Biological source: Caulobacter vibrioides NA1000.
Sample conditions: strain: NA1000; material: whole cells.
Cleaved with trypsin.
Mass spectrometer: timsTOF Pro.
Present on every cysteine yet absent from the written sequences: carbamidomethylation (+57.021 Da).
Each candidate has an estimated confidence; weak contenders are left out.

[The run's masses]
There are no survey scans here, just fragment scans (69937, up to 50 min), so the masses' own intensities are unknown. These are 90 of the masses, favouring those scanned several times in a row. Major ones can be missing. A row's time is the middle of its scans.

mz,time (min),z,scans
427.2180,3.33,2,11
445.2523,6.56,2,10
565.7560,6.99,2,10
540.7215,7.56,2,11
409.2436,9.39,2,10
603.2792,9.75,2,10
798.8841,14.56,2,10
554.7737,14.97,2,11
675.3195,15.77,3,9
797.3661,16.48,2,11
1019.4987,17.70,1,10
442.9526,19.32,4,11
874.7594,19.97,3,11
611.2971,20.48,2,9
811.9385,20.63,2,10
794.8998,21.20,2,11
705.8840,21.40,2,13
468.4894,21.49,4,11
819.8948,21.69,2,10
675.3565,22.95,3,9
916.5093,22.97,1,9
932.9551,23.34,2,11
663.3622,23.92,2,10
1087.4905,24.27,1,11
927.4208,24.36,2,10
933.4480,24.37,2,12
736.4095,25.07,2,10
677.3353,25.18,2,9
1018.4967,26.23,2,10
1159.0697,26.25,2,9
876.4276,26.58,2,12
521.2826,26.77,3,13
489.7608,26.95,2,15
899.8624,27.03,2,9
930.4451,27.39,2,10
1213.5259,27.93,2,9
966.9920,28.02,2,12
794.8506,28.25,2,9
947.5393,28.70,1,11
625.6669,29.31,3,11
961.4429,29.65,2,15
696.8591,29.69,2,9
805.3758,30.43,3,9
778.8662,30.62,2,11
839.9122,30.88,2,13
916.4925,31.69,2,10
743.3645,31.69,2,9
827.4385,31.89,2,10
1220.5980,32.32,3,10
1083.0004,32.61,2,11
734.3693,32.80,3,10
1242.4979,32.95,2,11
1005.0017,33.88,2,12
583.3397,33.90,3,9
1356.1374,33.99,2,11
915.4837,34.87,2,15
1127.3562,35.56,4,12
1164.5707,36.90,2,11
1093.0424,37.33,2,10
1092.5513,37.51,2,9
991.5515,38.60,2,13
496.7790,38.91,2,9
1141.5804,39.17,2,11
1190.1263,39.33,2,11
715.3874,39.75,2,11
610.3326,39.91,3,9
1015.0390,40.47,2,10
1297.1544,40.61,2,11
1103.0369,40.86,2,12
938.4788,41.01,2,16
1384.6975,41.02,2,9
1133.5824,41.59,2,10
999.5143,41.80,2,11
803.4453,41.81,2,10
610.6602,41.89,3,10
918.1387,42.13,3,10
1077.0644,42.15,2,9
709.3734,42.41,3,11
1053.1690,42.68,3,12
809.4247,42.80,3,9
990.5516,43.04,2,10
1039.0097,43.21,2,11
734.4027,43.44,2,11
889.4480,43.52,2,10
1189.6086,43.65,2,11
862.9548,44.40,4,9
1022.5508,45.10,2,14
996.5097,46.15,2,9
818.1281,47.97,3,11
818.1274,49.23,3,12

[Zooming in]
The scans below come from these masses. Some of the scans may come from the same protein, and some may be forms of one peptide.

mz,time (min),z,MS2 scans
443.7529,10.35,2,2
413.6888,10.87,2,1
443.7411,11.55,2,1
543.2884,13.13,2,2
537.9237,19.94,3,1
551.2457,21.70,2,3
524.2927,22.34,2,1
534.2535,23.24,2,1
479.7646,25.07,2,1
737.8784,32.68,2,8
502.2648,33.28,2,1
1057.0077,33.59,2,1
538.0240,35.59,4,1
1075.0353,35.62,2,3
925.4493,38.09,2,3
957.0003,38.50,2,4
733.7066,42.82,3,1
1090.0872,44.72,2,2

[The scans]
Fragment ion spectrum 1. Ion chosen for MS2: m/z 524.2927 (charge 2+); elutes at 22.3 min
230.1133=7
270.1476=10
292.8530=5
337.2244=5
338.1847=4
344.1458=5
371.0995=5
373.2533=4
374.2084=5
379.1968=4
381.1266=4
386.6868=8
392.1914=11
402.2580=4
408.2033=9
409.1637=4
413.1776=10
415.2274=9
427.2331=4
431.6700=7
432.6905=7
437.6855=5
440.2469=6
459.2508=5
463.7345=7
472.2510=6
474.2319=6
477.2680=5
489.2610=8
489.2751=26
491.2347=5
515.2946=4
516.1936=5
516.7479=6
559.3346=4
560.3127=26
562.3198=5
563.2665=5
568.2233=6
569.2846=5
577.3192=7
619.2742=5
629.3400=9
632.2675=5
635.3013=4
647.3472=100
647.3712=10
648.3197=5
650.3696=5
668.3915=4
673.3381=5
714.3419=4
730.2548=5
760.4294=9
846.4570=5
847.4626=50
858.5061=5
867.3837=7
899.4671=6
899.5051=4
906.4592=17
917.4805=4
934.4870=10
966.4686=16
First choice: LSSLSASQVR
Estimated confidence: 99%
Explained peaks:
230.1133=7 unassigned
270.1476=10 b3-H2O
292.8530=5 unassigned
337.2244=5 unassigned
338.1847=4 unassigned
344.1458=5 unassigned
371.0995=5 unassigned
373.2533=4 unassigned
374.2084=5 unassigned
379.1968=4 unassigned
381.1266=4 unassigned
386.6868=8 unassigned
392.1914=11 unassigned
402.2580=4 unassigned
408.2033=9 unassigned
409.1637=4 unassigned
413.1776=10 unassigned
415.2274=9 y8-H2O++
427.2331=4 unassigned
431.6700=7 unassigned
432.6905=7 unassigned
437.6855=5 unassigned
440.2469=6 unassigned
459.2508=5 unassigned
463.7345=7 unassigned
472.2510=6 y4-NH3
474.2319=6 unassigned
477.2680=5 unassigned
489.2610=8 unassigned
489.2751=26 y4
491.2347=5 unassigned
515.2946=4 p-H2O++
516.1936=5 unassigned
516.7479=6 unassigned
559.3346=4 unassigned
560.3127=26 y5
562.3198=5 unassigned
563.2665=5 unassigned
568.2233=6 unassigned
569.2846=5 unassigned
577.3192=7 unassigned
619.2742=5 unassigned
629.3400=9 y6-H2O
632.2675=5 unassigned
635.3013=4 unassigned
647.3472=100 y6
647.3712=10 unassigned
648.3197=5 unassigned
650.3696=5 unassigned
668.3915=4 unassigned
673.3381=5 unassigned
714.3419=4 unassigned
730.2548=5 unassigned
760.4294=9 y7
846.4570=5 unassigned
847.4626=50 y8
858.5061=5 unassigned
867.3837=7 unassigned
899.4671=6 unassigned
899.5051=4 unassigned
906.4592=17 unassigned
917.4805=4 y9-NH3
934.4870=10 y9
966.4686=16 unassigned

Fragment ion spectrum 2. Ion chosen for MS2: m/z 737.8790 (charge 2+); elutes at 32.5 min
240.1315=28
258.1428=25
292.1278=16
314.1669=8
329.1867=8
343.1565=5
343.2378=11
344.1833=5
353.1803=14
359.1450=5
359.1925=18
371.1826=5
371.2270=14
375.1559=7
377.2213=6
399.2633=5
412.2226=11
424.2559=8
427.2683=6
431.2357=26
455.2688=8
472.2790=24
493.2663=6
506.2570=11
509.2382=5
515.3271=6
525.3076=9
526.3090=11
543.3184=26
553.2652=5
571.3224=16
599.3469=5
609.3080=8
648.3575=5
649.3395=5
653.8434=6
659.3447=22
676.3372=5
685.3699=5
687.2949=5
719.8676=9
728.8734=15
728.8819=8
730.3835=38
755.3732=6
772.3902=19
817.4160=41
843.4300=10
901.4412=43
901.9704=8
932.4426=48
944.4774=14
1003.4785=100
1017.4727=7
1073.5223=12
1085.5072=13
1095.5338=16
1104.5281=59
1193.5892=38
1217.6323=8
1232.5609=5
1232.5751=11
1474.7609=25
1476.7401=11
First choice: GSLLTADSADIAGQR
Estimated confidence: 99%
Explained peaks:
240.1315=28 b3-H2O
258.1428=25 b3
292.1278=16 unassigned
314.1669=8 unassigned
329.1867=8 unassigned
343.1565=5 unassigned
343.2378=11 unassigned
344.1833=5 unassigned
353.1803=14 unassigned
359.1450=5 unassigned
359.1925=18 unassigned
371.1826=5 unassigned
371.2270=14 b4
375.1559=7 unassigned
377.2213=6 unassigned
399.2633=5 unassigned
412.2226=11 unassigned
424.2559=8 unassigned
427.2683=6 unassigned
431.2357=26 y4
455.2688=8 unassigned
472.2790=24 b5
493.2663=6 unassigned
506.2570=11 unassigned
509.2382=5 unassigned
515.3271=6 unassigned
525.3076=9 b6-H2O
526.3090=11 unassigned
543.3184=26 b6
553.2652=5 unassigned
571.3224=16 unassigned
599.3469=5 unassigned
609.3080=8 y12++
648.3575=5 unassigned
649.3395=5 unassigned
653.8434=6 unassigned
659.3447=22 y6
676.3372=5 unassigned
685.3699=5 unassigned
687.2949=5 unassigned
719.8676=9 unassigned
728.8734=15 p-H2O++
728.8819=8 unassigned
730.3835=38 y7
755.3732=6 unassigned
772.3902=19 unassigned
817.4160=41 y8
843.4300=10 unassigned
901.4412=43 unassigned
901.9704=8 unassigned
932.4426=48 y9
944.4774=14 unassigned
1003.4785=100 y10
1017.4727=7 unassigned
1073.5223=12 unassigned
1085.5072=13 unassigned
1095.5338=16 unassigned
1104.5281=59 y11
1193.5892=38 unassigned
1217.6323=8 unassigned
1232.5609=5 unassigned
1232.5751=11 unassigned
1474.7609=25 unassigned
1476.7401=11 unassigned

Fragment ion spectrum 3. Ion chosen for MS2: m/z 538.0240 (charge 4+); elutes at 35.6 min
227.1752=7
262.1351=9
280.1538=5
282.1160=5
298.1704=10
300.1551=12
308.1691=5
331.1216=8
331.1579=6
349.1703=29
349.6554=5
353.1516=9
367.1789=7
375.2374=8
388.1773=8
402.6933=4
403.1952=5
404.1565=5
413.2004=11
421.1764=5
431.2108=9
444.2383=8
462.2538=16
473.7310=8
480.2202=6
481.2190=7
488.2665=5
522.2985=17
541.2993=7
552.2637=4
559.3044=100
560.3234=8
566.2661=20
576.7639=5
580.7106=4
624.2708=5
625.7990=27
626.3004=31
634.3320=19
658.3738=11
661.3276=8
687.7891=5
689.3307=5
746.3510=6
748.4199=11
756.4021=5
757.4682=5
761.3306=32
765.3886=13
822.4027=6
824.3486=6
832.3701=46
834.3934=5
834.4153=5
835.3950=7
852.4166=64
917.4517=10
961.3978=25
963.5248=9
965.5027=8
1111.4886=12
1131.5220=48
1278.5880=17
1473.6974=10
First choice: VAHGDSGHALEGFVNVPLSDK
Estimated confidence: 99%
Explained peaks:
227.1752=7 unassigned
262.1351=9 y2
280.1538=5 y5++
282.1160=5 unassigned
298.1704=10 unassigned
300.1551=12 LEG internal
308.1691=5 b3
331.1216=8 unassigned
331.1579=6 y3-H2O
349.1703=29 y3
349.6554=5 unassigned
353.1516=9 unassigned
367.1789=7 unassigned
375.2374=8 unassigned
388.1773=8 unassigned
402.6933=4 unassigned
403.1952=5 unassigned
404.1565=5 unassigned
413.2004=11 PLSD internal
421.1764=5 unassigned
431.2108=9 unassigned
444.2383=8 y4-H2O
462.2538=16 y4
473.7310=8 unassigned
480.2202=6 b5
481.2190=7 unassigned
488.2665=5 unassigned
522.2985=17 unassigned
541.2993=7 y5-H2O
552.2637=4 unassigned
559.3044=100 y5
560.3234=8 unassigned
566.2661=20 b12++
576.7639=5 unassigned
580.7106=4 unassigned
624.2708=5 b7
625.7990=27 unassigned
626.3004=31 unassigned
634.3320=19 unassigned
658.3738=11 y6
661.3276=8 unassigned
687.7891=5 unassigned
689.3307=5 b14++
746.3510=6 b15++
748.4199=11 unassigned
756.4021=5 unassigned
757.4682=5 unassigned
761.3306=32 b8
765.3886=13 unassigned
822.4027=6 unassigned
824.3486=6 unassigned
832.3701=46 b9
834.3934=5 unassigned
834.4153=5 unassigned
835.3950=7 b17-H2O++
852.4166=64 unassigned
917.4517=10 unassigned
961.3978=25 unassigned
963.5248=9 unassigned
965.5027=8 unassigned
1111.4886=12 unassigned
1131.5220=48 b12
1278.5880=17 b13
1473.6974=10 b15-H2O

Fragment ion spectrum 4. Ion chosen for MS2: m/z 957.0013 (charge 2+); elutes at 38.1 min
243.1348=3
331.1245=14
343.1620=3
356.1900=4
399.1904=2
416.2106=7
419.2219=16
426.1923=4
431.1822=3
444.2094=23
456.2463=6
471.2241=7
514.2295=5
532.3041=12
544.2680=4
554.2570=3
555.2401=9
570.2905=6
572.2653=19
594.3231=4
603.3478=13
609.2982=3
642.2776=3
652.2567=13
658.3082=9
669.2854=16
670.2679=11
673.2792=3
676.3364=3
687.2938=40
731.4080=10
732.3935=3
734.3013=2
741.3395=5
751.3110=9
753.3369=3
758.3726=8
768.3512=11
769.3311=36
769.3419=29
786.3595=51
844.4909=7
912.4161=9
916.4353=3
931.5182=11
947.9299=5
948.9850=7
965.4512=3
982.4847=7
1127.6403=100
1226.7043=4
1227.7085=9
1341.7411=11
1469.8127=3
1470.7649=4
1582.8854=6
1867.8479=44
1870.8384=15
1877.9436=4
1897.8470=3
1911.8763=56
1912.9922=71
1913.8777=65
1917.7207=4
First choice: SENLQDVPVSIQALGSQK
Estimated confidence: 99%
Explained peaks:
243.1348=3 unassigned
331.1245=14 b3
343.1620=3 QDV internal
356.1900=4 NLQ internal
399.1904=2 unassigned
416.2106=7 a4
419.2219=16 y4
426.1923=4 b4-H2O
431.1822=3 unassigned
444.2094=23 b4
456.2463=6 LQDV internal
471.2241=7 unassigned
514.2295=5 unassigned
532.3041=12 y5
544.2680=4 a5
554.2570=3 b5-H2O
555.2401=9 b5-NH3
570.2905=6 unassigned
572.2653=19 b5
594.3231=4 unassigned
603.3478=13 y6
609.2982=3 unassigned
642.2776=3 unassigned
652.2567=13 unassigned
658.3082=9 unassigned
669.2854=16 b6-H2O
670.2679=11 b6-NH3
673.2792=3 unassigned
676.3364=3 unassigned
687.2938=40 b6
731.4080=10 y7
732.3935=3 unassigned
734.3013=2 unassigned
741.3395=5 unassigned
751.3110=9 unassigned
753.3369=3 unassigned
758.3726=8 a7
768.3512=11 b7-H2O
769.3311=36 b7-NH3
769.3419=29 unassigned
786.3595=51 b7
844.4909=7 y8
912.4161=9 unassigned
916.4353=3 unassigned
931.5182=11 y9
947.9299=5 unassigned
948.9850=7 unassigned
965.4512=3 b9-NH3
982.4847=7 b9
1127.6403=100 y11
1226.7043=4 y12
1227.7085=9 unassigned
1341.7411=11 y13
1469.8127=3 y14
1470.7649=4 unassigned
1582.8854=6 y15
1867.8479=44 unassigned
1870.8384=15 unassigned
1877.9436=4 unassigned
1897.8470=3 unassigned
1911.8763=56 unassigned
1912.9922=71 p
1913.8777=65 unassigned
1917.7207=4 unassigned

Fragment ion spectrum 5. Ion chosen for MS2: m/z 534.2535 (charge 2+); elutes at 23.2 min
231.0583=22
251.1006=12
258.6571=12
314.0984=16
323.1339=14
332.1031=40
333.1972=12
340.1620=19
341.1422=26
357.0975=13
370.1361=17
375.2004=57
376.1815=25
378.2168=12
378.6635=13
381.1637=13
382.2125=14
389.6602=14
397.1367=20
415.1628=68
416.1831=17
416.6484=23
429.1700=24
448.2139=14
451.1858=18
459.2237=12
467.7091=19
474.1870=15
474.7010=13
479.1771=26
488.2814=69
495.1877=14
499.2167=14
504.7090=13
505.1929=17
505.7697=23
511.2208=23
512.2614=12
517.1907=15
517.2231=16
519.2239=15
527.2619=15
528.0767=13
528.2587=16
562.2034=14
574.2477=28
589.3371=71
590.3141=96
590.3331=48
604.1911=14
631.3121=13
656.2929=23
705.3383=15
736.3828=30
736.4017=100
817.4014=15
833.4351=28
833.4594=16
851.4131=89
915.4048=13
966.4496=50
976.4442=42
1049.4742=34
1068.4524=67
First choice: TN(+0.98)DFTINNK
Estimated confidence: 99%
Explained peaks:
231.0583=22 unassigned
251.1006=12 unassigned
258.6571=12 unassigned
314.0984=16 b3-H2O
323.1339=14 unassigned
332.1031=40 b3
333.1972=12 unassigned
340.1620=19 unassigned
341.1422=26 unassigned
357.0975=13 unassigned
370.1361=17 unassigned
375.2004=57 y3
376.1815=25 unassigned
378.2168=12 unassigned
378.6635=13 unassigned
381.1637=13 unassigned
382.2125=14 unassigned
389.6602=14 unassigned
397.1367=20 unassigned
415.1628=68 unassigned
416.1831=17 unassigned
416.6484=23 unassigned
429.1700=24 unassigned
448.2139=14 unassigned
451.1858=18 unassigned
459.2237=12 unassigned
467.7091=19 unassigned
474.1870=15 unassigned
474.7010=13 unassigned
479.1771=26 b4
488.2814=69 y4
495.1877=14 unassigned
499.2167=14 unassigned
504.7090=13 unassigned
505.1929=17 unassigned
505.7697=23 unassigned
511.2208=23 unassigned
512.2614=12 unassigned
517.1907=15 unassigned
517.2231=16 unassigned
519.2239=15 unassigned
527.2619=15 unassigned
528.0767=13 unassigned
528.2587=16 unassigned
562.2034=14 b5-H2O
574.2477=28 unassigned
589.3371=71 y5
590.3141=96 unassigned
590.3331=48 unassigned
604.1911=14 unassigned
631.3121=13 unassigned
656.2929=23 unassigned
705.3383=15 unassigned
736.3828=30 unassigned
736.4017=100 y6
817.4014=15 unassigned
833.4351=28 unassigned
833.4594=16 unassigned
851.4131=89 y7
915.4048=13 unassigned
966.4496=50 y8
976.4442=42 unassigned
1049.4742=34 unassigned
1068.4524=67 unassigned

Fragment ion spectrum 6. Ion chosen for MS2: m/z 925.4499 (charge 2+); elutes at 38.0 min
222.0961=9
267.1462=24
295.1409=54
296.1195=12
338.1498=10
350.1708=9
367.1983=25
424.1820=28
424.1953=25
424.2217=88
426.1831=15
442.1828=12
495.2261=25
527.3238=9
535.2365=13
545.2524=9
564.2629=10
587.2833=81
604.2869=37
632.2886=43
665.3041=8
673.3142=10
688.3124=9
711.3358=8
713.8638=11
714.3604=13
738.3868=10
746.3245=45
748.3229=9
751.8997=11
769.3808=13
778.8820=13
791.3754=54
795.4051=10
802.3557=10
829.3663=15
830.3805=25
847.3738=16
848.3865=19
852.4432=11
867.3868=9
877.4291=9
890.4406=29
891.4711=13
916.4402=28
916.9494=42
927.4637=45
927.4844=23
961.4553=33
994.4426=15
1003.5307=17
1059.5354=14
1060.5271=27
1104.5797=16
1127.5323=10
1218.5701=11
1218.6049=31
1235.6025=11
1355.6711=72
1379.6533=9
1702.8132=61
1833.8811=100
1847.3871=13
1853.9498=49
First choice: FFEAHNTLVGFYGYGK
Estimated confidence: 99%
Explained peaks:
222.0961=9 unassigned
267.1462=24 a2
295.1409=54 b2
296.1195=12 unassigned
338.1498=10 unassigned
350.1708=9 y3-NH3
367.1983=25 y3
424.1820=28 b3
424.1953=25 AHNT internal
424.2217=88 y4
426.1831=15 unassigned
442.1828=12 unassigned
495.2261=25 b4
527.3238=9 unassigned
535.2365=13 unassigned
545.2524=9 unassigned
564.2629=10 unassigned
587.2833=81 y5
604.2869=37 a5
632.2886=43 b5
665.3041=8 unassigned
673.3142=10 unassigned
688.3124=9 unassigned
711.3358=8 unassigned
713.8638=11 y13++
714.3604=13 y13++ M+1
738.3868=10 unassigned
746.3245=45 b6
748.3229=9 unassigned
751.8997=11 unassigned
769.3808=13 y14-H2O++
778.8820=13 unassigned
791.3754=54 y7
795.4051=10 unassigned
802.3557=10 unassigned
829.3663=15 b7-H2O
830.3805=25 unassigned
847.3738=16 b7
848.3865=19 unassigned
852.4432=11 unassigned
867.3868=9 unassigned
877.4291=9 unassigned
890.4406=29 y8
891.4711=13 unassigned
916.4402=28 p-H2O++
916.9494=42 p-NH3++
927.4637=45 unassigned
927.4844=23 unassigned
961.4553=33 unassigned
994.4426=15 unassigned
1003.5307=17 y9
1059.5354=14 b9
1060.5271=27 unassigned
1104.5797=16 y10
1127.5323=10 unassigned
1218.5701=11 unassigned
1218.6049=31 y11
1235.6025=11 unassigned
1355.6711=72 y12
1379.6533=9 unassigned
1702.8132=61 y15
1833.8811=100 unassigned
1847.3871=13 unassigned
1853.9498=49 unassigned

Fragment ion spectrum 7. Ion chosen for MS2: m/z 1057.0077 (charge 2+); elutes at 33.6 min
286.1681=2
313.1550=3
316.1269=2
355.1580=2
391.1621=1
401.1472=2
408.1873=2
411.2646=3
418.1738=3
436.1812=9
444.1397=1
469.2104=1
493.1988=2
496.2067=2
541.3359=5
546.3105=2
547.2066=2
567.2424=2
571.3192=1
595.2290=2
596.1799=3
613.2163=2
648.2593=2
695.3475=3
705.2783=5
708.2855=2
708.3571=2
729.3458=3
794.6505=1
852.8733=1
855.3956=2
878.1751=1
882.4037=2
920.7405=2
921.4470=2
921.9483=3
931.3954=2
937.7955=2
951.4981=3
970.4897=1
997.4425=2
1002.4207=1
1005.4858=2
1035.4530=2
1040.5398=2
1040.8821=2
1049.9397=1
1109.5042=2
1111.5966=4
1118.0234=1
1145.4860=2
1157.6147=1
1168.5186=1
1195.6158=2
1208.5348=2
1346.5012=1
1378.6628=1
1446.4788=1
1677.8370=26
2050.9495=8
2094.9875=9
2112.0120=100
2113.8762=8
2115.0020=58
First choice: GSAGYPDGPQ(+0.98)APDGTSLPVTPK
Estimated confidence: 80%
Explained peaks:
286.1681=2 unassigned
313.1550=3 unassigned
316.1269=2 unassigned
355.1580=2 unassigned
391.1621=1 unassigned
401.1472=2 unassigned
408.1873=2 a5
411.2646=3 unassigned
418.1738=3 b5-H2O
436.1812=9 b5
444.1397=1 unassigned
469.2104=1 unassigned
493.1988=2 unassigned
496.2067=2 unassigned
541.3359=5 y5
546.3105=2 unassigned
547.2066=2 unassigned
567.2424=2 unassigned
571.3192=1 unassigned
595.2290=2 unassigned
596.1799=3 unassigned
613.2163=2 unassigned
648.2593=2 b7
695.3475=3 unassigned
705.2783=5 b8
708.2855=2 unassigned
708.3571=2 unassigned
729.3458=3 unassigned
794.6505=1 unassigned
852.8733=1 unassigned
855.3956=2 unassigned
878.1751=1 unassigned
882.4037=2 unassigned
920.7405=2 unassigned
921.4470=2 unassigned
921.9483=3 unassigned
931.3954=2 b10
937.7955=2 unassigned
951.4981=3 unassigned
970.4897=1 unassigned
997.4425=2 unassigned
1002.4207=1 b11
1005.4858=2 unassigned
1035.4530=2 unassigned
1040.5398=2 unassigned
1040.8821=2 unassigned
1049.9397=1 unassigned
1109.5042=2 unassigned
1111.5966=4 y11
1118.0234=1 unassigned
1145.4860=2 unassigned
1157.6147=1 unassigned
1168.5186=1 unassigned
1195.6158=2 unassigned
1208.5348=2 unassigned
1346.5012=1 unassigned
1378.6628=1 unassigned
1446.4788=1 unassigned
1677.8370=26 y17
2050.9495=8 unassigned
2094.9875=9 unassigned
2112.0120=100 unassigned
2113.8762=8 unassigned
2115.0020=58 unassigned

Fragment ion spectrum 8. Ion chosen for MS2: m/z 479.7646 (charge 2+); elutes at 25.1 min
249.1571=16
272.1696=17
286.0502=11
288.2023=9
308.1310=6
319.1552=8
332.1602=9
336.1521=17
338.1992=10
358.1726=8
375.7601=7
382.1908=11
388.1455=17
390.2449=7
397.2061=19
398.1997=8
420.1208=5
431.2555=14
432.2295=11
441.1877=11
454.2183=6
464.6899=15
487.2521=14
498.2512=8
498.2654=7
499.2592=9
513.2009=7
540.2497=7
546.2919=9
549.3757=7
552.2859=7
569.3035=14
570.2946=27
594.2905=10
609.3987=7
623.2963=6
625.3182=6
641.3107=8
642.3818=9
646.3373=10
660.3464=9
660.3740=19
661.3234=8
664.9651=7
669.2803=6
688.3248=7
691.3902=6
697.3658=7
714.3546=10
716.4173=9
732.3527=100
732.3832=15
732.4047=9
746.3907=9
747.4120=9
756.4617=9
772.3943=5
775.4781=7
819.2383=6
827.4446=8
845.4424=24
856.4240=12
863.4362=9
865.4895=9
First choice: LIYATYSK
Estimated confidence: 98%
Explained peaks:
249.1571=16 unassigned
272.1696=17 unassigned
286.0502=11 unassigned
288.2023=9 unassigned
308.1310=6 unassigned
319.1552=8 unassigned
332.1602=9 unassigned
336.1521=17 YAT internal
338.1992=10 unassigned
358.1726=8 y6-NH3++
375.7601=7 unassigned
382.1908=11 unassigned
388.1455=17 unassigned
390.2449=7 b3
397.2061=19 y3
398.1997=8 unassigned
420.1208=5 unassigned
431.2555=14 unassigned
432.2295=11 unassigned
441.1877=11 unassigned
454.2183=6 unassigned
464.6899=15 unassigned
487.2521=14 unassigned
498.2512=8 y4
498.2654=7 unassigned
499.2592=9 unassigned
513.2009=7 unassigned
540.2497=7 unassigned
546.2919=9 unassigned
549.3757=7 unassigned
552.2859=7 unassigned
569.3035=14 y5
570.2946=27 unassigned
594.2905=10 unassigned
609.3987=7 unassigned
623.2963=6 unassigned
625.3182=6 unassigned
641.3107=8 unassigned
642.3818=9 unassigned
646.3373=10 unassigned
660.3464=9 unassigned
660.3740=19 unassigned
661.3234=8 unassigned
664.9651=7 unassigned
669.2803=6 unassigned
688.3248=7 unassigned
691.3902=6 unassigned
697.3658=7 unassigned
714.3546=10 y6-H2O
716.4173=9 unassigned
732.3527=100 y6
732.3832=15 unassigned
732.4047=9 unassigned
746.3907=9 unassigned
747.4120=9 unassigned
756.4617=9 unassigned
772.3943=5 unassigned
775.4781=7 unassigned
819.2383=6 unassigned
827.4446=8 y7-H2O
845.4424=24 y7
856.4240=12 unassigned
863.4362=9 unassigned
865.4895=9 unassigned

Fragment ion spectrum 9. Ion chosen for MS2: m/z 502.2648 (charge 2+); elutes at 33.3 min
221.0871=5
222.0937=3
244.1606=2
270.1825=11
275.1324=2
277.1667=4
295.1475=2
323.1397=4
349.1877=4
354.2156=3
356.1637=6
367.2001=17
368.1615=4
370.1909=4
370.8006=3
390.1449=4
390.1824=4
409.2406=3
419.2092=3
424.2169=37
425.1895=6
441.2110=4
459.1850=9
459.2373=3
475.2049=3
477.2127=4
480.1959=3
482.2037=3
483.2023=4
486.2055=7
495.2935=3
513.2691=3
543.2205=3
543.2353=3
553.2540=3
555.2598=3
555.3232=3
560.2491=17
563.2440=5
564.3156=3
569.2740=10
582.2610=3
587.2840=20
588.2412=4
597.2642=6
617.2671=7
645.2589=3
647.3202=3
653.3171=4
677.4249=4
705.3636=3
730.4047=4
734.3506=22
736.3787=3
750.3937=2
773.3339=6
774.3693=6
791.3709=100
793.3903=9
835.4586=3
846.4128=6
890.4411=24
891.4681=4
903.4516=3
Against scan 6, the neutral mass is about 846.37 Da lighter. Recurring here: that scan's y3, y4, y5, y7 and y8.
First choice: LVGFYGYGK
Estimated confidence: 99%
Explained peaks:
221.0871=5 unassigned
222.0937=3 unassigned
244.1606=2 unassigned
270.1825=11 b3
275.1324=2 unassigned
277.1667=4 unassigned
295.1475=2 unassigned
323.1397=4 unassigned
349.1877=4 y3-H2O
354.2156=3 unassigned
356.1637=6 unassigned
367.2001=17 y3
368.1615=4 GFY internal
370.1909=4 unassigned
370.8006=3 unassigned
390.1449=4 unassigned
390.1824=4 unassigned
409.2406=3 unassigned
419.2092=3 unassigned
424.2169=37 y4
425.1895=6 unassigned
441.2110=4 unassigned
459.1850=9 unassigned
459.2373=3 unassigned
475.2049=3 unassigned
477.2127=4 unassigned
480.1959=3 unassigned
482.2037=3 unassigned
483.2023=4 unassigned
486.2055=7 unassigned
495.2935=3 unassigned
513.2691=3 unassigned
543.2205=3 unassigned
543.2353=3 unassigned
553.2540=3 unassigned
555.2598=3 unassigned
555.3232=3 unassigned
560.2491=17 unassigned
563.2440=5 unassigned
564.3156=3 unassigned
569.2740=10 unassigned
582.2610=3 unassigned
587.2840=20 y5
588.2412=4 unassigned
597.2642=6 unassigned
617.2671=7 unassigned
645.2589=3 unassigned
647.3202=3 unassigned
653.3171=4 unassigned
677.4249=4 unassigned
705.3636=3 unassigned
730.4047=4 unassigned
734.3506=22 y6
736.3787=3 unassigned
750.3937=2 unassigned
773.3339=6 unassigned
774.3693=6 unassigned
791.3709=100 y7
793.3903=9 unassigned
835.4586=3 unassigned
846.4128=6 unassigned
890.4411=24 y8
891.4681=4 unassigned
903.4516=3 unassigned

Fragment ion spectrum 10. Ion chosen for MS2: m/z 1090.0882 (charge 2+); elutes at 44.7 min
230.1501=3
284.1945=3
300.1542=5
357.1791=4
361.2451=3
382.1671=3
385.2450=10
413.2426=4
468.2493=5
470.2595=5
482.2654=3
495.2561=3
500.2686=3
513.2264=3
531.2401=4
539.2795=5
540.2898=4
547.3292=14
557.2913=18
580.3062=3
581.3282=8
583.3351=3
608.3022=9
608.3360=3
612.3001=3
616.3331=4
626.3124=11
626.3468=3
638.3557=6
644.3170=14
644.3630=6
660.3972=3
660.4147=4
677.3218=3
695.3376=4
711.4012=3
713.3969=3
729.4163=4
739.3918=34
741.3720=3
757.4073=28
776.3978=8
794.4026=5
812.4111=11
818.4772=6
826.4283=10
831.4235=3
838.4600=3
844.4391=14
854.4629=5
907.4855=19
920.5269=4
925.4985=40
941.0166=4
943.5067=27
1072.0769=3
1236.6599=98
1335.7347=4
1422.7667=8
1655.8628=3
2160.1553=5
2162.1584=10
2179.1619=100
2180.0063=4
First choice: IADIGSSISVPGYTGTIWLTK
Estimated confidence: 99%
Explained peaks:
230.1501=3 y2-H2O
284.1945=3 unassigned
300.1542=5 b3
357.1791=4 ADIG internal
361.2451=3 y3
382.1671=3 unassigned
385.2450=10 a4
413.2426=4 b4
468.2493=5 unassigned
470.2595=5 b5
482.2654=3 unassigned
495.2561=3 unassigned
500.2686=3 unassigned
513.2264=3 unassigned
531.2401=4 unassigned
539.2795=5 b6-H2O
540.2898=4 unassigned
547.3292=14 y4
557.2913=18 b6
580.3062=3 unassigned
581.3282=8 unassigned
583.3351=3 unassigned
608.3022=9 unassigned
608.3360=3 unassigned
612.3001=3 unassigned
616.3331=4 a7
626.3124=11 b7-H2O
626.3468=3 unassigned
638.3557=6 unassigned
644.3170=14 b7
644.3630=6 unassigned
660.3972=3 unassigned
660.4147=4 y5
677.3218=3 unassigned
695.3376=4 unassigned
711.4012=3 unassigned
713.3969=3 unassigned
729.4163=4 a8
739.3918=34 b8-H2O
741.3720=3 unassigned
757.4073=28 b8
776.3978=8 unassigned
794.4026=5 unassigned
812.4111=11 unassigned
818.4772=6 y7
826.4283=10 b9-H2O
831.4235=3 unassigned
838.4600=3 unassigned
844.4391=14 b9
854.4629=5 unassigned
907.4855=19 unassigned
920.5269=4 unassigned
925.4985=40 b10-H2O
941.0166=4 unassigned
943.5067=27 b10
1072.0769=3 unassigned
1236.6599=98 y11
1335.7347=4 y12
1422.7667=8 y13
1655.8628=3 unassigned
2160.1553=5 unassigned
2162.1584=10 unassigned
2179.1619=100 p
2180.0063=4 unassigned

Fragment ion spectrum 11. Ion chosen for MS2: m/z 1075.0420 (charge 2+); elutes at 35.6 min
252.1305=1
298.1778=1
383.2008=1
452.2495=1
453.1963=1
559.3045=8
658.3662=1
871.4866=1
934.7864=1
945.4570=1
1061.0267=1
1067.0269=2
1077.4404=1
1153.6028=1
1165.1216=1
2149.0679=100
First choice: VAHGDSGHALEGFVNVPLSDK
Estimated confidence: 60%
Explained peaks:
252.1305=1 unassigned
298.1778=1 unassigned
383.2008=1 unassigned
452.2495=1 unassigned
453.1963=1 unassigned
559.3045=8 y5
658.3662=1 y6
871.4866=1 y8
934.7864=1 unassigned
945.4570=1 b10
1061.0267=1 unassigned
1067.0269=2 unassigned
1077.4404=1 unassigned
1153.6028=1 unassigned
1165.1216=1 unassigned
2149.0679=100 p

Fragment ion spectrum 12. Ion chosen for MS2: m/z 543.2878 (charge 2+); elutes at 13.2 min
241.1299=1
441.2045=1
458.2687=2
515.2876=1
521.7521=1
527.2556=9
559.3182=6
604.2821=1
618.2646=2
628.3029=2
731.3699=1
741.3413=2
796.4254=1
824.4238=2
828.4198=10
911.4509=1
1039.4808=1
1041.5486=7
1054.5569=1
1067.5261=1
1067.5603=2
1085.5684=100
First choice: TRPGDTPVSR
Estimated confidence: 99%
Explained peaks:
241.1299=1 b2-NH3
441.2045=1 unassigned
458.2687=2 y4
515.2876=1 unassigned
521.7521=1 unassigned
527.2556=9 b5
559.3182=6 y5
604.2821=1 unassigned
618.2646=2 unassigned
628.3029=2 b6
731.3699=1 y7
741.3413=2 unassigned
796.4254=1 a8
824.4238=2 b8
828.4198=10 y8
911.4509=1 b9
1039.4808=1 unassigned
1041.5486=7 unassigned
1054.5569=1 unassigned
1067.5261=1 unassigned
1067.5603=2 unassigned
1085.5684=100 p

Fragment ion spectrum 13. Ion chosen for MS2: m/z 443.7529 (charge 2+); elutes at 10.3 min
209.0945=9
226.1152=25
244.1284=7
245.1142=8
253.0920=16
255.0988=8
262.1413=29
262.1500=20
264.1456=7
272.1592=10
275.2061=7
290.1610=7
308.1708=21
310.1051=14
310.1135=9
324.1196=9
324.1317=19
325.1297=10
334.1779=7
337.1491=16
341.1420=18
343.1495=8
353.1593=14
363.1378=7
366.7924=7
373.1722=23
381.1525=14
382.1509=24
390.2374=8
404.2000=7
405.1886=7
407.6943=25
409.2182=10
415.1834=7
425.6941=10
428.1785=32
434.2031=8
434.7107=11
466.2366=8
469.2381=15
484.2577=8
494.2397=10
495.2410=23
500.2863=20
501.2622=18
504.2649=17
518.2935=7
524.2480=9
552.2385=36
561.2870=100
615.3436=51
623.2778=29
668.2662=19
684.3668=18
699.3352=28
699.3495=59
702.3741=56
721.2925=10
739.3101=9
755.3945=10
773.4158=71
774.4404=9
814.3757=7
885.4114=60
First choice: IASPQDKK
Estimated confidence: 99%
Explained peaks:
209.0945=9 unassigned
226.1152=25 unassigned
244.1284=7 unassigned
245.1142=8 unassigned
253.0920=16 unassigned
255.0988=8 unassigned
262.1413=29 unassigned
262.1500=20 unassigned
264.1456=7 unassigned
272.1592=10 b3
275.2061=7 y2
290.1610=7 unassigned
308.1708=21 y5++
310.1051=14 unassigned
310.1135=9 unassigned
324.1196=9 unassigned
324.1317=19 unassigned
325.1297=10 unassigned
334.1779=7 unassigned
337.1491=16 unassigned
341.1420=18 PQD internal
343.1495=8 unassigned
353.1593=14 unassigned
363.1378=7 unassigned
366.7924=7 unassigned
373.1722=23 unassigned
381.1525=14 unassigned
382.1509=24 unassigned
390.2374=8 y3
404.2000=7 unassigned
405.1886=7 unassigned
407.6943=25 unassigned
409.2182=10 unassigned
415.1834=7 unassigned
425.6941=10 unassigned
428.1785=32 SPQD internal
434.2031=8 unassigned
434.7107=11 unassigned
466.2366=8 unassigned
469.2381=15 PQDK internal
484.2577=8 unassigned
494.2397=10 unassigned
495.2410=23 unassigned
500.2863=20 y4-H2O
501.2622=18 y4-NH3
504.2649=17 unassigned
518.2935=7 y4
524.2480=9 unassigned
552.2385=36 unassigned
561.2870=100 unassigned
615.3436=51 y5
623.2778=29 unassigned
668.2662=19 unassigned
684.3668=18 y6-H2O
699.3352=28 unassigned
699.3495=59 unassigned
702.3741=56 y6
721.2925=10 unassigned
739.3101=9 unassigned
755.3945=10 y7-H2O
773.4158=71 y7
774.4404=9 unassigned
814.3757=7 unassigned
885.4114=60 unassigned
Further peaks fit a co-eluting peptide: ADHGLEDK/2 at m/z 442.71, with 324.1317 -> b3, 381.1525 -> b4, 504.2649 -> y4, 561.2870 -> y5, 623.2778 -> b6

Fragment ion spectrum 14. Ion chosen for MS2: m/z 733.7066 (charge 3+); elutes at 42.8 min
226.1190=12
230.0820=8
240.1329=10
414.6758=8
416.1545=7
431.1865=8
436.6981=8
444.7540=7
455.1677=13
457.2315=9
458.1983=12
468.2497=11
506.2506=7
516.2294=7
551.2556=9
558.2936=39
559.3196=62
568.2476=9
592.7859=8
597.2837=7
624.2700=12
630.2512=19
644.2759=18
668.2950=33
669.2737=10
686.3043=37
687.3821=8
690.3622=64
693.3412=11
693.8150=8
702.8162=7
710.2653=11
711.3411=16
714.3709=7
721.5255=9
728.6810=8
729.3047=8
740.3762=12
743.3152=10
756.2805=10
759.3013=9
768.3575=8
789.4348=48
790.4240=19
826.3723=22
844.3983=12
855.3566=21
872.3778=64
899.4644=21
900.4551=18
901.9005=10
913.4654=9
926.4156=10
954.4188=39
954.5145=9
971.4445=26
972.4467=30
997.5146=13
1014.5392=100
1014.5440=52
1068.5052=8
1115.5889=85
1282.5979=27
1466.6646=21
First choice: VELDDNWVITPQVMGQVQK
Estimated confidence: 99%
Explained peaks:
226.1190=12 PQ internal
230.0820=8 unassigned
240.1329=10 unassigned
414.6758=8 unassigned
416.1545=7 DNW internal
431.1865=8 unassigned
436.6981=8 unassigned
444.7540=7 unassigned
455.1677=13 unassigned
457.2315=9 b4
458.1983=12 unassigned
468.2497=11 unassigned
506.2506=7 unassigned
516.2294=7 unassigned
551.2556=9 unassigned
558.2936=39 y10++
559.3196=62 y5
568.2476=9 unassigned
592.7859=8 unassigned
597.2837=7 unassigned
624.2700=12 unassigned
630.2512=19 unassigned
644.2759=18 unassigned
668.2950=33 b6-H2O
669.2737=10 b6-NH3
686.3043=37 b6
687.3821=8 unassigned
690.3622=64 y6
693.3412=11 unassigned
693.8150=8 unassigned
702.8162=7 unassigned
710.2653=11 unassigned
711.3411=16 unassigned
714.3709=7 unassigned
721.5255=9 unassigned
728.6810=8 unassigned
729.3047=8 unassigned
740.3762=12 unassigned
743.3152=10 unassigned
756.2805=10 unassigned
759.3013=9 unassigned
768.3575=8 unassigned
789.4348=48 y7
790.4240=19 unassigned
826.3723=22 unassigned
844.3983=12 unassigned
855.3566=21 b7-NH3
872.3778=64 b7
899.4644=21 unassigned
900.4551=18 y8-NH3
901.9005=10 unassigned
913.4654=9 unassigned
926.4156=10 unassigned
954.4188=39 b8-NH3
954.5145=9 unassigned
971.4445=26 b8
972.4467=30 b8 M+1
997.5146=13 y9-NH3
1014.5392=100 y9
1014.5440=52 unassigned
1068.5052=8 unassigned
1115.5889=85 y10
1282.5979=27 unassigned
1466.6646=21 unassigned

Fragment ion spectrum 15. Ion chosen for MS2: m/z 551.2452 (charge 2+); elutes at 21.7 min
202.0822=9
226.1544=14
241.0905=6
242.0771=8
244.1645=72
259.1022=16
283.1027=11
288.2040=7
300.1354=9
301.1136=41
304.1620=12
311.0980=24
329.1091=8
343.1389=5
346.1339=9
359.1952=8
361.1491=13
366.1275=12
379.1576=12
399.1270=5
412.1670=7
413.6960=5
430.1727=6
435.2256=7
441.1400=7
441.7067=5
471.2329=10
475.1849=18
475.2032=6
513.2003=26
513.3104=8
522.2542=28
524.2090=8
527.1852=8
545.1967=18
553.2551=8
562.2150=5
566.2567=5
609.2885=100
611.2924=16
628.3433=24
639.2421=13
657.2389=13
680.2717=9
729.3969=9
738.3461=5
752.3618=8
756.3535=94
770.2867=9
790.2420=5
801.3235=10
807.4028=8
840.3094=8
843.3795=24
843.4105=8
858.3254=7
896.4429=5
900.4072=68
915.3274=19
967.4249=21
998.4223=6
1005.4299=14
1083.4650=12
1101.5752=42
First choice: SNGSFSYDPK
Estimated confidence: 99%
Explained peaks:
202.0822=9 b2
226.1544=14 y2-H2O
241.0905=6 b3-H2O
242.0771=8 b3-NH3
244.1645=72 y2
259.1022=16 b3
283.1027=11 unassigned
288.2040=7 unassigned
300.1354=9 unassigned
301.1136=41 unassigned
304.1620=12 unassigned
311.0980=24 unassigned
329.1091=8 b4-NH3
343.1389=5 unassigned
346.1339=9 b4
359.1952=8 y3
361.1491=13 unassigned
366.1275=12 SYD internal
379.1576=12 GSFS internal
399.1270=5 unassigned
412.1670=7 unassigned
413.6960=5 unassigned
430.1727=6 unassigned
435.2256=7 unassigned
441.1400=7 unassigned
441.7067=5 y8-H2O++
471.2329=10 unassigned
475.1849=18 b5-H2O
475.2032=6 unassigned
513.2003=26 FSYD internal
513.3104=8 unassigned
522.2542=28 y4
524.2090=8 unassigned
527.1852=8 unassigned
545.1967=18 unassigned
553.2551=8 unassigned
562.2150=5 unassigned
566.2567=5 unassigned
609.2885=100 y5
611.2924=16 unassigned
628.3433=24 unassigned
639.2421=13 unassigned
657.2389=13 unassigned
680.2717=9 unassigned
729.3969=9 unassigned
738.3461=5 y6-H2O
752.3618=8 unassigned
756.3535=94 y6
770.2867=9 unassigned
790.2420=5 unassigned
801.3235=10 unassigned
807.4028=8 unassigned
840.3094=8 b8-H2O
843.3795=24 y7
843.4105=8 unassigned
858.3254=7 b8
896.4429=5 unassigned
900.4072=68 y8
915.3274=19 unassigned
967.4249=21 unassigned
998.4223=6 unassigned
1005.4299=14 unassigned
1083.4650=12 unassigned
1101.5752=42 unassigned

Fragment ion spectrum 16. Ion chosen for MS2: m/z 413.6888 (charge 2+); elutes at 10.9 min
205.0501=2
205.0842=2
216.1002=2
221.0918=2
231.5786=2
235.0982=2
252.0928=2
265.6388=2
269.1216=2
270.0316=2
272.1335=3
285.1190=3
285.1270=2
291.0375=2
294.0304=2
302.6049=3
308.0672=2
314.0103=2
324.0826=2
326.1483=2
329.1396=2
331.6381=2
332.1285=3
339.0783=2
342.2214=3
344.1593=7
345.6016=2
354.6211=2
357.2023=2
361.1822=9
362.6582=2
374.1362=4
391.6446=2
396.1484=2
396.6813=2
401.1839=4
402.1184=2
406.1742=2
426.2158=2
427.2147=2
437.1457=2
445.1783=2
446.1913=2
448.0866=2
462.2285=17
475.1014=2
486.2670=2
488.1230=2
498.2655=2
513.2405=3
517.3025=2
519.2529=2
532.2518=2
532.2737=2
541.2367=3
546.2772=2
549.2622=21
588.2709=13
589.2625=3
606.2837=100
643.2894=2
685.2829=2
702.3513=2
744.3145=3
First choice: GYGSTGER
Estimated confidence: 99%
Explained peaks:
205.0501=2 unassigned
205.0842=2 unassigned
216.1002=2 unassigned
221.0918=2 b2
231.5786=2 unassigned
235.0982=2 unassigned
252.0928=2 unassigned
265.6388=2 unassigned
269.1216=2 unassigned
270.0316=2 unassigned
272.1335=3 unassigned
285.1190=3 unassigned
285.1270=2 unassigned
291.0375=2 unassigned
294.0304=2 unassigned
302.6049=3 unassigned
308.0672=2 unassigned
314.0103=2 unassigned
324.0826=2 unassigned
326.1483=2 unassigned
329.1396=2 unassigned
331.6381=2 unassigned
332.1285=3 unassigned
339.0783=2 unassigned
342.2214=3 unassigned
344.1593=7 y3-NH3
345.6016=2 unassigned
354.6211=2 unassigned
357.2023=2 unassigned
361.1822=9 y3
362.6582=2 unassigned
374.1362=4 unassigned
391.6446=2 unassigned
396.1484=2 unassigned
396.6813=2 unassigned
401.1839=4 unassigned
402.1184=2 unassigned
406.1742=2 unassigned
426.2158=2 unassigned
427.2147=2 unassigned
437.1457=2 unassigned
445.1783=2 unassigned
446.1913=2 unassigned
448.0866=2 unassigned
462.2285=17 y4
475.1014=2 unassigned
486.2670=2 unassigned
488.1230=2 unassigned
498.2655=2 unassigned
513.2405=3 unassigned
517.3025=2 unassigned
519.2529=2 unassigned
532.2518=2 unassigned
532.2737=2 unassigned
541.2367=3 unassigned
546.2772=2 unassigned
549.2622=21 y5
588.2709=13 y6-H2O
589.2625=3 y6-NH3
606.2837=100 y6
643.2894=2 unassigned
685.2829=2 unassigned
702.3513=2 unassigned
744.3145=3 unassigned

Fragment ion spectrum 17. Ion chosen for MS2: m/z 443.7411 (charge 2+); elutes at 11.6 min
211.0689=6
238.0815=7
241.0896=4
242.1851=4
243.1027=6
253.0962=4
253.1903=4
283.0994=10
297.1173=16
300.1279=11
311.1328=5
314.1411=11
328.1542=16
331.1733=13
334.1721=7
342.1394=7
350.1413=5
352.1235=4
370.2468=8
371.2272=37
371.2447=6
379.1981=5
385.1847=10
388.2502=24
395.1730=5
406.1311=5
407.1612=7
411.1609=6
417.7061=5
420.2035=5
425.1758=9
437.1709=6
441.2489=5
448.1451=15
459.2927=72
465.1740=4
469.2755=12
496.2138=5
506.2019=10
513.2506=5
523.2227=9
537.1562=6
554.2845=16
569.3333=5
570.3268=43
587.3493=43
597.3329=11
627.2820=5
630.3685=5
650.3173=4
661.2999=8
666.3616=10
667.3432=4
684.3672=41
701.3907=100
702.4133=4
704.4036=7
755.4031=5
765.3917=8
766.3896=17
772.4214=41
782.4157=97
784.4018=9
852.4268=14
First choice: NANQAQIK
Estimated confidence: 99%
Explained peaks:
211.0689=6 unassigned
238.0815=7 unassigned
241.0896=4 unassigned
242.1851=4 y2-H2O
243.1027=6 unassigned
253.0962=4 unassigned
253.1903=4 unassigned
283.0994=10 b3-NH3
297.1173=16 unassigned
300.1279=11 b3
311.1328=5 unassigned
314.1411=11 unassigned
328.1542=16 unassigned
331.1733=13 unassigned
334.1721=7 unassigned
342.1394=7 unassigned
350.1413=5 unassigned
352.1235=4 unassigned
370.2468=8 unassigned
371.2272=37 y3-NH3
371.2447=6 unassigned
379.1981=5 unassigned
385.1847=10 unassigned
388.2502=24 y3
395.1730=5 unassigned
406.1311=5 unassigned
407.1612=7 unassigned
411.1609=6 b4-NH3
417.7061=5 unassigned
420.2035=5 unassigned
425.1758=9 unassigned
437.1709=6 unassigned
441.2489=5 unassigned
448.1451=15 unassigned
459.2927=72 y4
465.1740=4 unassigned
469.2755=12 unassigned
496.2138=5 unassigned
506.2019=10 unassigned
513.2506=5 unassigned
523.2227=9 unassigned
537.1562=6 unassigned
554.2845=16 unassigned
569.3333=5 unassigned
570.3268=43 y5-NH3
587.3493=43 y5
597.3329=11 unassigned
627.2820=5 b6
630.3685=5 unassigned
650.3173=4 unassigned
661.2999=8 unassigned
666.3616=10 unassigned
667.3432=4 unassigned
684.3672=41 y6-NH3
701.3907=100 y6
702.4133=4 unassigned
704.4036=7 unassigned
755.4031=5 y7-NH3
765.3917=8 unassigned
766.3896=17 unassigned
772.4214=41 y7
782.4157=97 unassigned
784.4018=9 unassigned
852.4268=14 unassigned

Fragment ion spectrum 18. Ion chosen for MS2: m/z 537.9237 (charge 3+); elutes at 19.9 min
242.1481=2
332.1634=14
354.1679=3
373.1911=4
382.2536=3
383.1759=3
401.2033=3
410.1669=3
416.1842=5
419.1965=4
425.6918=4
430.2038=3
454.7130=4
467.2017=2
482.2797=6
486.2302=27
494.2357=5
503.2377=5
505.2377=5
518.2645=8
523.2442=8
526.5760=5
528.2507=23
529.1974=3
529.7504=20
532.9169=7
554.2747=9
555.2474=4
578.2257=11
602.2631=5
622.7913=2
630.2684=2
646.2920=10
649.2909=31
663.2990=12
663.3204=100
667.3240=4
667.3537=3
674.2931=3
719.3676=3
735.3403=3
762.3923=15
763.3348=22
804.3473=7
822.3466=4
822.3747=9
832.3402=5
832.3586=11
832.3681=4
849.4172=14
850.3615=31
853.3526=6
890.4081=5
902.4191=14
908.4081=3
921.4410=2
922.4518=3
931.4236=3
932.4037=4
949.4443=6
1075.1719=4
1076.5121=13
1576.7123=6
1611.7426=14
First choice: none found

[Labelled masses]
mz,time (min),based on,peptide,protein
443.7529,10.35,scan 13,IASPQDKK,TonB-dependent receptor (A0A0H3CB54)
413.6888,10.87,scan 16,GYGSTGER,TonB-dependent receptor (A0A0H3CB54)
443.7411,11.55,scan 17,NANQAQIK,TonB-dependent receptor (A0A0H3CB54)
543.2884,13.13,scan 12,TRPGDTPVSR,YjgP/YjgQ family membrane permease (A0A0H3C6S8)
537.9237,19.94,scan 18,unknown,-
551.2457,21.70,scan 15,SNGSFSYDPK,TonB-dependent receptor (A0A0H3CB54)
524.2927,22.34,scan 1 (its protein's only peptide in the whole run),LSSLSASQVR,Ice nucleation protein (A0A0H3CD61) (rests on one peptide)
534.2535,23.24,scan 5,TN(+0.98)DFTINNK,TonB-dependent receptor (A0A0H3CB54)
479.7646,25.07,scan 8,LIYATYSK,TonB-dependent receptor (A0A0H3CB54)
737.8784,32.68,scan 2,GSLLTADSADIAGQR,YjgP/YjgQ family membrane permease (A0A0H3C6S8)
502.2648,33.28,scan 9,LVGFYGYGK,TonB-dependent receptor (A0A0H3CB54)
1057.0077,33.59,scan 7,GSAGYPDGPQ(+0.98)APDGTSLPVTPK (uncertain),"TonB-dependent receptor (A0A0H3CB54), if the peptide is right"
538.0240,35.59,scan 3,VAHGDSGHALEGFVNVPLSDK,TonB-dependent receptor (A0A0H3CB54)
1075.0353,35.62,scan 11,VAHGDSGHALEGFVNVPLSDK (uncertain),"TonB-dependent receptor (A0A0H3CB54), if the peptide is right"
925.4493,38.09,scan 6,FFEAHNTLVGFYGYGK,TonB-dependent receptor (A0A0H3CB54)
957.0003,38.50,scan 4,SENLQDVPVSIQALGSQK,TonB-dependent receptor (A0A0H3CB54)
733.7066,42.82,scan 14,VELDDNWVITPQVMGQVQK,TonB-dependent receptor (A0A0H3CB54)
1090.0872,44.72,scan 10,IADIGSSISVPGYTGTIWLTK,TonB-dependent receptor (A0A0H3CB54)

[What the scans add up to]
- Scans 2 and 12: 2 peptides of YjgP/YjgQ family membrane permease (CCNA_01214, A0A0H3C6S8). These scans cover residues 165-179 and 372-381 of its 406 residues.
- Scans 3, 4, 5, 6, 8, 9, 10, 13, 14, 15, 16 and 17: 12 peptides of TonB-dependent receptor (CCNA_03227, A0A0H3CB54). These scans cover residues 51-68, 188-208, 241-249, 270-298, 394-401, 423-443, 473-496, 536-543 and 609-616 of its 796 residues. Scans 7 and 11 may belong here too.